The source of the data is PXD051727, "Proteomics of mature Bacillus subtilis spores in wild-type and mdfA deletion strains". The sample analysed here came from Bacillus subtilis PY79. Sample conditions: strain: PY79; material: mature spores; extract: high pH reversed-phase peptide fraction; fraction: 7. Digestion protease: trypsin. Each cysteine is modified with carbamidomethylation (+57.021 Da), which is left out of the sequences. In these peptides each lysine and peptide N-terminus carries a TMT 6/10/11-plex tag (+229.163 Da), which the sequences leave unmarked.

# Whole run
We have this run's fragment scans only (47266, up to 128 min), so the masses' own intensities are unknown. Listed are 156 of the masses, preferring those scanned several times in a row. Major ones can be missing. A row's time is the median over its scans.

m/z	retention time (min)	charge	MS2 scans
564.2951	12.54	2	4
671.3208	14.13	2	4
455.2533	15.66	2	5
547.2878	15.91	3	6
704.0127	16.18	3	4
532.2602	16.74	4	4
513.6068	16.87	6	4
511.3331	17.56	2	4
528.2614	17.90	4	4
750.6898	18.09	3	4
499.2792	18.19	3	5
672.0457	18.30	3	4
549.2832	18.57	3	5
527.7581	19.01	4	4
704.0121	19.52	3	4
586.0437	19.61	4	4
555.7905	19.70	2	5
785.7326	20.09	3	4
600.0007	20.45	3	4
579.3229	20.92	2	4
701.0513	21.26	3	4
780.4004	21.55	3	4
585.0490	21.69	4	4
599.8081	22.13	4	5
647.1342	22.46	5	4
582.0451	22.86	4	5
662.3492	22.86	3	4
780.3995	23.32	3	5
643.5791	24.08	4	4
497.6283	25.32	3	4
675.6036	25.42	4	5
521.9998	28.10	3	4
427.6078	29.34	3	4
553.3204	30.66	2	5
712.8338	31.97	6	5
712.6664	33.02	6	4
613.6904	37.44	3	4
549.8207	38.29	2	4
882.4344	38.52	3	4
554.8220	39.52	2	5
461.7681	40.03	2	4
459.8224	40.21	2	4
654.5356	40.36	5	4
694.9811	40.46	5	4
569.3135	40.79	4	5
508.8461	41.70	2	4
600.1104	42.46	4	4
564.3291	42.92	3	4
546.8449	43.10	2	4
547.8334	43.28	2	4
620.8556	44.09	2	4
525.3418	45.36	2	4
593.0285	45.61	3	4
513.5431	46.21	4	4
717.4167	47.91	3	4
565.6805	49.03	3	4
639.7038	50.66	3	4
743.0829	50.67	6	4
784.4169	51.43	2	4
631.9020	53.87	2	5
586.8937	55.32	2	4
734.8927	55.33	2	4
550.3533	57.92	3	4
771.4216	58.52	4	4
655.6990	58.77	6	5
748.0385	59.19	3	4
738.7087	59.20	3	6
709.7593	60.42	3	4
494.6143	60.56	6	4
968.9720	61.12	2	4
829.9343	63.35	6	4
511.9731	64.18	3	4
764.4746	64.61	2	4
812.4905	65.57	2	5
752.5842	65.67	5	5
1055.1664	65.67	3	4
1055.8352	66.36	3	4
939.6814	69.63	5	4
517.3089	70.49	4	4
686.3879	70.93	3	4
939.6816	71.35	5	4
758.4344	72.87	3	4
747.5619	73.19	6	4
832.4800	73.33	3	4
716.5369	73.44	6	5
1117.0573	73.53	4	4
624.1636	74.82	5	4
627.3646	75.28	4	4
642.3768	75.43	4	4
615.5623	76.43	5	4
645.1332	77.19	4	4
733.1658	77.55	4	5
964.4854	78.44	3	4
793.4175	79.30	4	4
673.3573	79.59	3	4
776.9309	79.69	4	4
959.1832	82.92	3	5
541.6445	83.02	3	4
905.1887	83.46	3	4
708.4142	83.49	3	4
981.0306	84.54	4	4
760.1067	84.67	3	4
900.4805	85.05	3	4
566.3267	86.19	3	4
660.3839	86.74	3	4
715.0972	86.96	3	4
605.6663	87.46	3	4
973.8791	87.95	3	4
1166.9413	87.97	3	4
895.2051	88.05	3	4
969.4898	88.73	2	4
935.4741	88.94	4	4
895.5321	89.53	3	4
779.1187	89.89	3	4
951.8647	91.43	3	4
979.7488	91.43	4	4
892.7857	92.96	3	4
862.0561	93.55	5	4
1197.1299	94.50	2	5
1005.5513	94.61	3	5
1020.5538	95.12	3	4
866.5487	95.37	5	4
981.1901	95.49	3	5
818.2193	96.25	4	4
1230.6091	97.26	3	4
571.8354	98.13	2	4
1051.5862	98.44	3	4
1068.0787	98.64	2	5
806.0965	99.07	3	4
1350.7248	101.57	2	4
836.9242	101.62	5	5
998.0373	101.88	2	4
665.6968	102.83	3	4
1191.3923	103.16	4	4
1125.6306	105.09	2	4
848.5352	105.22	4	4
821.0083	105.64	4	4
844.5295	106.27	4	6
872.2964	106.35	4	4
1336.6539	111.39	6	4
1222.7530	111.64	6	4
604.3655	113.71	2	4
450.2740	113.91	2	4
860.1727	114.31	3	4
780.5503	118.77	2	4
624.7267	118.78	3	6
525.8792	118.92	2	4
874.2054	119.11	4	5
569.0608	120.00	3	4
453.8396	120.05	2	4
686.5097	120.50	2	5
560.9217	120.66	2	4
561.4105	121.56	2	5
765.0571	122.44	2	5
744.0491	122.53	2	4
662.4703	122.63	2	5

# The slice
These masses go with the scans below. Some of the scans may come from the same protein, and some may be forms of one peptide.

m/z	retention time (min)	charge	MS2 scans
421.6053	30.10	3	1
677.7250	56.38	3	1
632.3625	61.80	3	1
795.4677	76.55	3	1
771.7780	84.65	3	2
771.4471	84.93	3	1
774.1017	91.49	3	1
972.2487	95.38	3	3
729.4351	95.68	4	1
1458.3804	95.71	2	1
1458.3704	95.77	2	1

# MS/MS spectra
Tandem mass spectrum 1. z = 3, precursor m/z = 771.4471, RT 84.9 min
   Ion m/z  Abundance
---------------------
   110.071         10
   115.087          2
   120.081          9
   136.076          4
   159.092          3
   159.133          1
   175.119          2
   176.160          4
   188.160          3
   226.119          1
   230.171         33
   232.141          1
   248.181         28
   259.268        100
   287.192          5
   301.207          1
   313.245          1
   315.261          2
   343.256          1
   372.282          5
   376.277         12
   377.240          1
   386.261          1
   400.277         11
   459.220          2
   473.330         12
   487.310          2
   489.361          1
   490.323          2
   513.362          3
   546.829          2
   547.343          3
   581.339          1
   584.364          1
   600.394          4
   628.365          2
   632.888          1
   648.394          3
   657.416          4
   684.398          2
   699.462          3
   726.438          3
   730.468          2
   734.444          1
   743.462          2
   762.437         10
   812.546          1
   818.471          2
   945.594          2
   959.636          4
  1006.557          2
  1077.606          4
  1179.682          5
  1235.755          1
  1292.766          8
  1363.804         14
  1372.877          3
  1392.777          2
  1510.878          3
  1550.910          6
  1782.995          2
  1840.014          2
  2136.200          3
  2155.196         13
Ions assigned: {"y1 +K": 376.277, "y2 +P": 473.330, "y4 +KE": 959.636, "y6 +FE": 1235.755, "y9 +PFA": 1550.910, "b1 +G": 287.192, "b2 +I": 400.277, "b3 +F": 547.343, "b4 +T": 648.394, "b5 +N": 762.437, "b7 +PF": 1006.557, "b8 +A": 1077.606, "b12": 1840.014, "y3-H2O": 584.364, "a2": 372.282, "a5": 734.444, "immonium F": 120.081, "tag ion": 230.171}
Plausible peptides:
1) GIFTNPFAFEKEPK (99%)

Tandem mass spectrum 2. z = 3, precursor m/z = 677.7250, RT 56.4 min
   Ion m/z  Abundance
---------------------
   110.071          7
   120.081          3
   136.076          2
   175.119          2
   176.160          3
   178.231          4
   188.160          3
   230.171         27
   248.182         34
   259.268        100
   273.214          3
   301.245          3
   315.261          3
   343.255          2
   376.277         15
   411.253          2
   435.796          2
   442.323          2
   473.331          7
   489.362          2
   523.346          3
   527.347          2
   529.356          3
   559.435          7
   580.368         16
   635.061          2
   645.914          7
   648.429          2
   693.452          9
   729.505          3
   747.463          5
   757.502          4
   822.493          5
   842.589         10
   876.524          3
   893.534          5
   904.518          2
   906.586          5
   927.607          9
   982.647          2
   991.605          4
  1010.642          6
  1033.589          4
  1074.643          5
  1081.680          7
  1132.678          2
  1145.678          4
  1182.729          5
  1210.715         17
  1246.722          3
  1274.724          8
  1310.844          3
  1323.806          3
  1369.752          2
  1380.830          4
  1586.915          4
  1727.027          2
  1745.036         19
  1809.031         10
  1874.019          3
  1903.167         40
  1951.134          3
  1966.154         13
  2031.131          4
Ions assigned: {"y1 +K": 376.277, "y2 +F": 523.346, "y3 +G": 580.368, "y4 +L": 693.452, "y5 +E": 822.493, "y6 +A": 893.534, "b3++ +KM[+15.9949]S": 411.253, "b5 +IG": 991.605, "y8-CH4SO": 1033.589, "b3-CH4SO": 757.502, "b5-CH4SO": 927.607, "b6-CH4SO": 1074.643, "b7-CH4SO": 1145.678, "b8-CH4SO": 1274.724, "a1": 559.435, "immonium F": 120.081, "tag ion": 230.171}
Plausible peptides:
1) KM[+15.9949]SIGM[+15.9949]AELGFK (90%)

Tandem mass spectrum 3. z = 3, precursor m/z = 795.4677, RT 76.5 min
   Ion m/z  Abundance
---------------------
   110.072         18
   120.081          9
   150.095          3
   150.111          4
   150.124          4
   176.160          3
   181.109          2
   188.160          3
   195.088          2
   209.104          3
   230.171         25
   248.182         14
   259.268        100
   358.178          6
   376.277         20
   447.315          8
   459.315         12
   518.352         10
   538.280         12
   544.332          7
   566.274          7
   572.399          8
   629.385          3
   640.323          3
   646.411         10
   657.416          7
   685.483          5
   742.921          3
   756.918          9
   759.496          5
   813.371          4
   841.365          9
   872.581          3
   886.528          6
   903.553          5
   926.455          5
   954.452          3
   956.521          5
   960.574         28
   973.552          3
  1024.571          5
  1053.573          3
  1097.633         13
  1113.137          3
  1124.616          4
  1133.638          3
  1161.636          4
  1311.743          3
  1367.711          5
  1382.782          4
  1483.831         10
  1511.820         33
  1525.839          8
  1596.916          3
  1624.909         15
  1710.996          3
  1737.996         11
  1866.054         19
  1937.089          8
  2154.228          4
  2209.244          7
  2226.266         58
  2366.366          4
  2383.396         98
Ions assigned: {"y1 +K": 376.277, "y2 +A": 447.315, "y3 +A": 518.352, "y4 +Q": 646.411, "y5 +I": 759.496, "y6 +L": 872.581, "b4": 544.332, "b5 +I": 657.416, "b7 +CR": 973.552, "b11": 1311.743, "b12 +A": 1382.782, "b13 +E": 1511.820, "b14 +L": 1624.909, "b15 +I": 1737.996, "b16 +Q": 1866.054, "b17 +A": 1937.089, "y4-NH3": 629.385, "b7-NH3": 956.521, "b8-NH3": 1053.573, "b9-NH3": 1124.616, "a13": 1483.831, "a14": 1596.916, "precursor": 2383.396, "tag ion": 230.171}
Plausible peptides:
1) GSGLICRPAVAAELIQAAK picked at isotope +1 (99%)

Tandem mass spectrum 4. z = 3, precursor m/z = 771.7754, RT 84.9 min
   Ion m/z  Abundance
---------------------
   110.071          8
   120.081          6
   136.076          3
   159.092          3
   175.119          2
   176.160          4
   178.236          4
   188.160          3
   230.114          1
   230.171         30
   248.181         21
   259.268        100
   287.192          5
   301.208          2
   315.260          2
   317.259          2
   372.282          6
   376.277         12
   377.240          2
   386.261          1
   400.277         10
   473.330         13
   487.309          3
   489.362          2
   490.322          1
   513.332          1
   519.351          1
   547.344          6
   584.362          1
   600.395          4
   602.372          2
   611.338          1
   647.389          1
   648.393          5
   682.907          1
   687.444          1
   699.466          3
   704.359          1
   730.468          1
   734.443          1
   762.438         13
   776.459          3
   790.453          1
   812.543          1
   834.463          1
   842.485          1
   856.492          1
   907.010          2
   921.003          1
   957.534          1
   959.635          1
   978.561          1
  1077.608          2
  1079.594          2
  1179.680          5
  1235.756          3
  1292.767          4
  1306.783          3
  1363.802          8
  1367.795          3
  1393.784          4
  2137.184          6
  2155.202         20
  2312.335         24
Ions assigned: no assignments
Plausible peptides: no peptide assigned

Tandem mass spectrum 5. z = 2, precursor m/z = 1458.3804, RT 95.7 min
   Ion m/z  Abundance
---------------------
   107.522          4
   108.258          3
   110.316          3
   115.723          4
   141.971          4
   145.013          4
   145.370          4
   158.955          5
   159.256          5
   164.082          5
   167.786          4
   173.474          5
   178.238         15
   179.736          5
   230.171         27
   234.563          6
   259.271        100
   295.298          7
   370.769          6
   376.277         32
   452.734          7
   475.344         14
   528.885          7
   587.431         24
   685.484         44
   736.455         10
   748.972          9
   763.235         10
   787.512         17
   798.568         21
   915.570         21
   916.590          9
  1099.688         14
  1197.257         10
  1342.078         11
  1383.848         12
Ions assigned: {"y1 +K": 376.277, "y2 +V": 475.344, "y4 +PL": 685.484, "y5 +L": 798.568, "b1 +K": 587.431, "b3 +AE": 787.512, "b4 +Q": 915.570, "b6 +IA": 1099.688, "b10++": 736.455, "tag ion": 230.171}
Plausible peptides:
1) KAEQIATGLTVGSWTDLPLVK picked at isotope +1 (90%)

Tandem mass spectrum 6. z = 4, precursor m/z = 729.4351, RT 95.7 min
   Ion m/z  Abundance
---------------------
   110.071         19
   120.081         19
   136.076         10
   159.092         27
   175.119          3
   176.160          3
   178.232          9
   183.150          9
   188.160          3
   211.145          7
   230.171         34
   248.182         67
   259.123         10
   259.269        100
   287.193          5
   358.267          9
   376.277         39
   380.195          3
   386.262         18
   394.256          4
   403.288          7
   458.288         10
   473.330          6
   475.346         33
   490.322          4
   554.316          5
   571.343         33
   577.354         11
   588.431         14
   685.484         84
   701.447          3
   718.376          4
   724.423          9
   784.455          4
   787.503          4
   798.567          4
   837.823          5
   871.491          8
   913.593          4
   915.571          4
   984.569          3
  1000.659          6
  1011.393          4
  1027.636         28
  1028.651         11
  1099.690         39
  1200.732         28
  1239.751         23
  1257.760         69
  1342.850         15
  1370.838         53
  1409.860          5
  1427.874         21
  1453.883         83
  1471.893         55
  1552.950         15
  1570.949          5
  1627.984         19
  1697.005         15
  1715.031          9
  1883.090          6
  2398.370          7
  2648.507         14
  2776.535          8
Ions assigned: {"y1 +K": 376.277, "y2 +V": 475.346, "y3 +L": 588.431, "y4 +P": 685.484, "y5 +L": 798.567, "y6 +D": 913.593, "b3 +KAE": 787.503, "b3++": 394.256, "b4 +Q": 915.571, "b4++": 458.288, "b5 +I": 1028.651, "b6 +A": 1099.690, "b7 +T": 1200.732, "b8 +G": 1257.760, "b9 +L": 1370.838, "b10 +T": 1471.893, "b11 +V": 1570.949, "b12 +G": 1627.984, "b13 +S": 1715.031, "y1-H2O": 358.267, "b8-H2O": 1239.751, "b10-H2O": 1453.883, "b11-H2O": 1552.950, "b13-H2O": 1697.005, "b14-H2O": 1883.090, "a5": 1000.659, "a9": 1342.850, "internal LP-CO": 183.150, "internal LP": 211.145, "immonium W": 159.092, "tag ion": 230.171}
Plausible peptides:
1) KAEQIATGLTVGSWTDLPLVK (99%)

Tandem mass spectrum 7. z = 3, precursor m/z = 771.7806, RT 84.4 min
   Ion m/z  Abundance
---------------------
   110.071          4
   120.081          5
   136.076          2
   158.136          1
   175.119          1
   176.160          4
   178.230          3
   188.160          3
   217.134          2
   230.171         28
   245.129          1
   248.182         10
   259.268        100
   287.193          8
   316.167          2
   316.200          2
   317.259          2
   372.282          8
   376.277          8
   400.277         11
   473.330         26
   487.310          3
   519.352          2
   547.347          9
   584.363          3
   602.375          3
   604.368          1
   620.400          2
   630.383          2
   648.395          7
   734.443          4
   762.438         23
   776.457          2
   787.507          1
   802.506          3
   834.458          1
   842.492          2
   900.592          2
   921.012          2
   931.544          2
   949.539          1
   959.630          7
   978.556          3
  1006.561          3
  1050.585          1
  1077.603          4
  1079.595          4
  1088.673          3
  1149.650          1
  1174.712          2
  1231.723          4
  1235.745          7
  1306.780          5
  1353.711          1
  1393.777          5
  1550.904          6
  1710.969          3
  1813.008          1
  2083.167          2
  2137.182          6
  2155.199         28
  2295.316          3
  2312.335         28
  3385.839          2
Ions assigned: {"y1 +K": 376.277, "y2 +P": 473.330, "y3 +E": 602.375, "y4 +K": 959.630, "y5 +E": 1088.673, "y6 +F": 1235.745, "y7 +A": 1306.780, "y9 +PF": 1550.904, "b1 +G": 287.193, "b2 +I": 400.277, "b3 +F": 547.347, "b4 +T": 648.395, "b5 +N": 762.438, "b7 +PF": 1006.561, "b8 +A": 1077.603, "b10 +FE": 1353.711, "b11 +K": 1710.969, "y3-H2O": 584.363, "b4-H2O": 630.383, "a2": 372.282, "a3": 519.352, "a4": 620.400, "a5": 734.443, "precursor": 2312.335, "internal PFA": 316.167, "internal PFAFEK": 949.539, "immonium F": 120.081, "tag ion": 230.171}
Plausible peptides:
1) GIFTNPFAFEKEPK picked at isotope +1 (99%)

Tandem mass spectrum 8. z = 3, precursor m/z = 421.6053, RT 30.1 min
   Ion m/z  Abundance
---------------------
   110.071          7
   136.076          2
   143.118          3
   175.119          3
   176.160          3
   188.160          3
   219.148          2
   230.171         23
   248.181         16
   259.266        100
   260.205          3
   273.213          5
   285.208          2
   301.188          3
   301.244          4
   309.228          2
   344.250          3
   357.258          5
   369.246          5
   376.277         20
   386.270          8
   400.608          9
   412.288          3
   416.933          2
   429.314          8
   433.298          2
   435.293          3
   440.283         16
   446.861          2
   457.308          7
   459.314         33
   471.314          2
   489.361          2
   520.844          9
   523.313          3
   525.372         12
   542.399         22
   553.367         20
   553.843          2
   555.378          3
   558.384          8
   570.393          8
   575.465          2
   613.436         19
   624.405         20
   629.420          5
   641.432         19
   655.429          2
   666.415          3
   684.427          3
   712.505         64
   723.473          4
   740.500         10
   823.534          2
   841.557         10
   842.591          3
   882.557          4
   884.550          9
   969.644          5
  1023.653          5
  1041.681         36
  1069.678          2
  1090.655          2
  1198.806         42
Ions assigned: {"y1 +K": 376.277, "y2 +M[+15.9949]": 523.313, "b1 +R": 386.270, "b2 +A": 457.308, "b3 +I": 570.393, "b4 +A": 641.432, "b5 +V": 740.500, "y2-CH4SO": 459.314, "y3-CH4SO": 558.384, "y4-CH4SO": 629.420, "b2-NH3": 440.283, "b3-NH3": 553.367, "b4-NH3": 624.405, "b5-NH3": 723.473, "b6-CH4SO": 823.534, "a2": 429.314, "a3": 542.399, "a4": 613.436, "a5": 712.505, "tag ion": 230.171}
Plausible peptides:
1) RAIAVM[+15.9949]K (99%)

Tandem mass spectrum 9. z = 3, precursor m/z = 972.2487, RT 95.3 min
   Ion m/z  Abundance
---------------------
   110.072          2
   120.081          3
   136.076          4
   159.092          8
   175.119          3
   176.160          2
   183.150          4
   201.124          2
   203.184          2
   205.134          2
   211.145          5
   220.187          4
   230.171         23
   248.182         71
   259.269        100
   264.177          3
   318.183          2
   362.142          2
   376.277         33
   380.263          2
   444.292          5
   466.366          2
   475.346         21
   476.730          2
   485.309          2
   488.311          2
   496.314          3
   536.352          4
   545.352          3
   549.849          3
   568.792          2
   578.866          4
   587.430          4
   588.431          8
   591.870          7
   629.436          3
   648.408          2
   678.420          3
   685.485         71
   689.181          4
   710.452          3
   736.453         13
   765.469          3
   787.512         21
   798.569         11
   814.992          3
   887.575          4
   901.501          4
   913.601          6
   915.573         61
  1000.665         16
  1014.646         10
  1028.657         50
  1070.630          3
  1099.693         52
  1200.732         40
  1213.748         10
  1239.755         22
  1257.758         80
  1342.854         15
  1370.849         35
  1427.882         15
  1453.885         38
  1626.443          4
Same neutral mass as scan 6, in a different charge state and at about the same time. Shared peaks include that scan's b8, b9, y1, y2, y3, y4, y5 and y6.
Ions assigned: {"y1 +K": 376.277, "y2 +V": 475.346, "y3 +L": 588.431, "y4 +P": 685.485, "y5 +L": 798.569, "y6 +D": 913.601, "y7 +T": 1014.646, "b1 +K": 587.430, "b3 +AE": 787.512, "b4 +Q": 915.573, "b5 +I": 1028.657, "b6 +A": 1099.693, "b7 +T": 1200.732, "b8 +G": 1257.758, "b9 +L": 1370.849, "b10++ +T": 736.453, "b7-H2O++": 591.870, "b8-H2O": 1239.755, "b10-H2O": 1453.885, "a4": 887.575, "a5": 1000.665, "a9": 1342.854, "internal LP-CO": 183.150, "internal TV": 201.124, "internal LP": 211.145, "immonium W": 159.092, "tag ion": 230.171}
Plausible peptides:
1) KAEQIATGLTVGSWTDLPLVK (99%)

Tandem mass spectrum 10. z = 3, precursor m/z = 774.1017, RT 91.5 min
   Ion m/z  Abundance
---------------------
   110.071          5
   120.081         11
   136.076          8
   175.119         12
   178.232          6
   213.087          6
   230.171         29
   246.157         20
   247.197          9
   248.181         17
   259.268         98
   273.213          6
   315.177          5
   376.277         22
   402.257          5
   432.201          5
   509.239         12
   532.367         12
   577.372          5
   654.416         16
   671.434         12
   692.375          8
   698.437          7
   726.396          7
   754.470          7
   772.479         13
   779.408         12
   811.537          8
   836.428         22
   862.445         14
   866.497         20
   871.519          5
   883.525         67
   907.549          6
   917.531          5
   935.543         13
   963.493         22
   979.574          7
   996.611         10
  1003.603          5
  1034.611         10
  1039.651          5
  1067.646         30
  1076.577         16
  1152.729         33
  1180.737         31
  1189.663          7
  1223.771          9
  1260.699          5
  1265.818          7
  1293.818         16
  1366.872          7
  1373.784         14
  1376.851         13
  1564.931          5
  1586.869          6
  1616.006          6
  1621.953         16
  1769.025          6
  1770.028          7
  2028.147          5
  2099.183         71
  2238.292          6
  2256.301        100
Ions assigned: {"y1 +R": 175.119, "y2 +A": 246.157, "y6": 692.375, "y7 +S": 779.408, "b2 +AT": 402.257, "b4 +LR": 671.434, "b6 +PD": 883.525, "b7 +L": 996.611, "b8 +A": 1067.646, "b9 +I": 1180.737, "b10 +L": 1293.818, "y8-CH4SO": 862.445, "y9-CH4SO": 963.493, "y10-CH4SO": 1076.577, "y11-CH4SO": 1189.663, "y12-CH4SO": 1260.699, "y13-CH4SO": 1373.784, "b4-NH3": 654.416, "b6-NH3": 866.497, "b7-NH3": 979.574, "b11-H2O": 1376.851, "b13-CH4SO": 1564.931, "b14-CH4SO": 1621.953, "b15-CH4SO": 1769.025, "a1": 273.213, "a8": 1039.651, "a9": 1152.729, "a10": 1265.818, "immonium F": 120.081, "tag ion": 230.171, "b15-CH4SO isotope": 1770.028}
Plausible peptides:
1) ATLRPDLAILTM[+15.9949]SGFLEAR (99%)

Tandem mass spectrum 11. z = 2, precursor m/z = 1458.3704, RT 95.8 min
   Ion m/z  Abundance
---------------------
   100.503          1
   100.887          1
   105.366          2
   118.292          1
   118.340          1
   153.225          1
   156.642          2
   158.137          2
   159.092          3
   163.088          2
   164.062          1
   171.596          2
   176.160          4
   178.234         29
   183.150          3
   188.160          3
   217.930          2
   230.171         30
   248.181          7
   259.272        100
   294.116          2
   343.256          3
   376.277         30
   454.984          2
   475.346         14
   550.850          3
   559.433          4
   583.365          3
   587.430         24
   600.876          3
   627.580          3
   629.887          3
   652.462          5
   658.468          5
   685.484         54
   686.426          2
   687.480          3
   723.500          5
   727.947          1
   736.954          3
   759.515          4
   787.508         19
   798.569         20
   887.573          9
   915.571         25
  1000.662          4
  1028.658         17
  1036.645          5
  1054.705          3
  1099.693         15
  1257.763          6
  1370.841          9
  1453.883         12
Ions assigned: {"y1 +K": 376.277, "y2 +V": 475.346, "y4 +PL": 685.484, "y5 +L": 798.569, "b1 +K": 587.430, "b2 +A": 658.468, "b3 +E": 787.508, "b4 +Q": 915.571, "b5 +I": 1028.658, "b6 +A": 1099.693, "b8 +TG": 1257.763, "b9 +L": 1370.841, "b10-H2O": 1453.883, "a1": 559.433, "a3": 759.515, "a4": 887.573, "a5": 1000.662, "immonium W": 159.092, "tag ion": 230.171}
Plausible peptides:
1) KAEQIATGLTVGSWTDLPLVK picked at isotope +1 (99%)

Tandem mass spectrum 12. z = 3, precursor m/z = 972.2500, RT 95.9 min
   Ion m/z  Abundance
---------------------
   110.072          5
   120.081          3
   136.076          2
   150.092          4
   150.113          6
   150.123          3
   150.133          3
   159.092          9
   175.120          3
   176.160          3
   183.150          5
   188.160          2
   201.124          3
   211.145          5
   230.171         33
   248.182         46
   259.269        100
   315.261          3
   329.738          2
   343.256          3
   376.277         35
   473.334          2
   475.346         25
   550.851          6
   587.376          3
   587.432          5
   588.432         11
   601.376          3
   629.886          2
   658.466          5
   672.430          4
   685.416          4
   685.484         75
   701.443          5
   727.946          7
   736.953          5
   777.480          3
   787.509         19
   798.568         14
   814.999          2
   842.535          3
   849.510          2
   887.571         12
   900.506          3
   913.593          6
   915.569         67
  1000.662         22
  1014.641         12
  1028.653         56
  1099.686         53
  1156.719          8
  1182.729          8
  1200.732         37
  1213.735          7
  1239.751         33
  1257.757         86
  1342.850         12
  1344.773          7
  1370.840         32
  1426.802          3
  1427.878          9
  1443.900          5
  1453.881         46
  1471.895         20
The same precursor as scan 9. The peaks in common include scan 9's b9, y1, y2, y3, y4, y5, y6 and y7.
Ions assigned: {"y1 +K": 376.277, "y2 +V": 475.346, "y3 +L": 588.432, "y4 +P": 685.484, "y5 +L": 798.568, "y6 +D": 913.593, "y7 +T": 1014.641, "y10 +GSW": 1344.773, "b1 +K": 587.432, "b2 +A": 658.466, "b2++": 329.738, "b3 +E": 787.509, "b4 +Q": 915.569, "b5 +I": 1028.653, "b6 +A": 1099.686, "b7 +T": 1200.732, "b8 +G": 1257.757, "b9 +L": 1370.840, "b10 +T": 1471.895, "y11-NH3": 1426.802, "b7-H2O": 1182.729, "b8-H2O": 1239.751, "b10-H2O": 1453.881, "b11-NH3++": 777.480, "a4": 887.571, "a5": 1000.662, "a9": 1342.850, "a10": 1443.900, "internal LP-CO": 183.150, "internal TV": 201.124, "internal LP": 211.145, "immonium W": 159.092, "tag ion": 230.171}
Plausible peptides:
1) KAEQIATGLTVGSWTDLPLVK (99%)

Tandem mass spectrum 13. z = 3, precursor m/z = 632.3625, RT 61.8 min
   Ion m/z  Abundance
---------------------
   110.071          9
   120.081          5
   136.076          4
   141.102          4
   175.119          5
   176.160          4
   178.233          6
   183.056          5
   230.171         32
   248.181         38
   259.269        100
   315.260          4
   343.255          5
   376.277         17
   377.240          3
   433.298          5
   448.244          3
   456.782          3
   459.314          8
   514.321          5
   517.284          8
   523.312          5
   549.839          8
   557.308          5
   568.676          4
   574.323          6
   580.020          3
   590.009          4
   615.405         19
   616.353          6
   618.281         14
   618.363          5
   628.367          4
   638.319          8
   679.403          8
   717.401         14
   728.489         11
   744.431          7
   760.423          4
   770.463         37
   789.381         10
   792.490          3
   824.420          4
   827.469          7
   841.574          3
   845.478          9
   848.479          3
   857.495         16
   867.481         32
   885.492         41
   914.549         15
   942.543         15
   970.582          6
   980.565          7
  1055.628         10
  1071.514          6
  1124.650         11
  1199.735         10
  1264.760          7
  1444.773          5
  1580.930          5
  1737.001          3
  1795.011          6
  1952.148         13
Ions assigned: no assignments
Plausible peptides: no confident match

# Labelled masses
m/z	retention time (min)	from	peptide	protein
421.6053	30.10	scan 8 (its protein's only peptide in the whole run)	RAIAVM[+15.9949]K	yuxG (rests on one peptide)
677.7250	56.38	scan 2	KM[+15.9949]SIGM[+15.9949]AELGFK	dus2
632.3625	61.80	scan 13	no label	-
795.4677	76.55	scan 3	GSGLICRPAVAAELIQAAK picked at isotope +1	dus2
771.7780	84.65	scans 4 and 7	GIFTNPFAFEKEPK picked at isotope +1	dus2
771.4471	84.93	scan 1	GIFTNPFAFEKEPK	dus2
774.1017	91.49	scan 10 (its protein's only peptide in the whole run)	ATLRPDLAILTM[+15.9949]SGFLEAR	ccpN (rests on one peptide)
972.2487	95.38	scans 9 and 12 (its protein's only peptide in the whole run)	KAEQIATGLTVGSWTDLPLVK	mtnW (rests on one peptide)
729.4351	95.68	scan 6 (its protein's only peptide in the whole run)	KAEQIATGLTVGSWTDLPLVK	mtnW (rests on one peptide)
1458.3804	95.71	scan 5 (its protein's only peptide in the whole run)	KAEQIATGLTVGSWTDLPLVK picked at isotope +1	mtnW (rests on one peptide)
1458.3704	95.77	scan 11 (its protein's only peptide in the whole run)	KAEQIATGLTVGSWTDLPLVK picked at isotope +1	mtnW (rests on one peptide)

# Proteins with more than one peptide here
- Scans 1, 2, 3 and 7: 3 peptides of Probable tRNA-dihydrouridine synthase 2 (dus2, O31546). These scans cover residues 86-97, 116-134 and 234-247 of its 325 residues.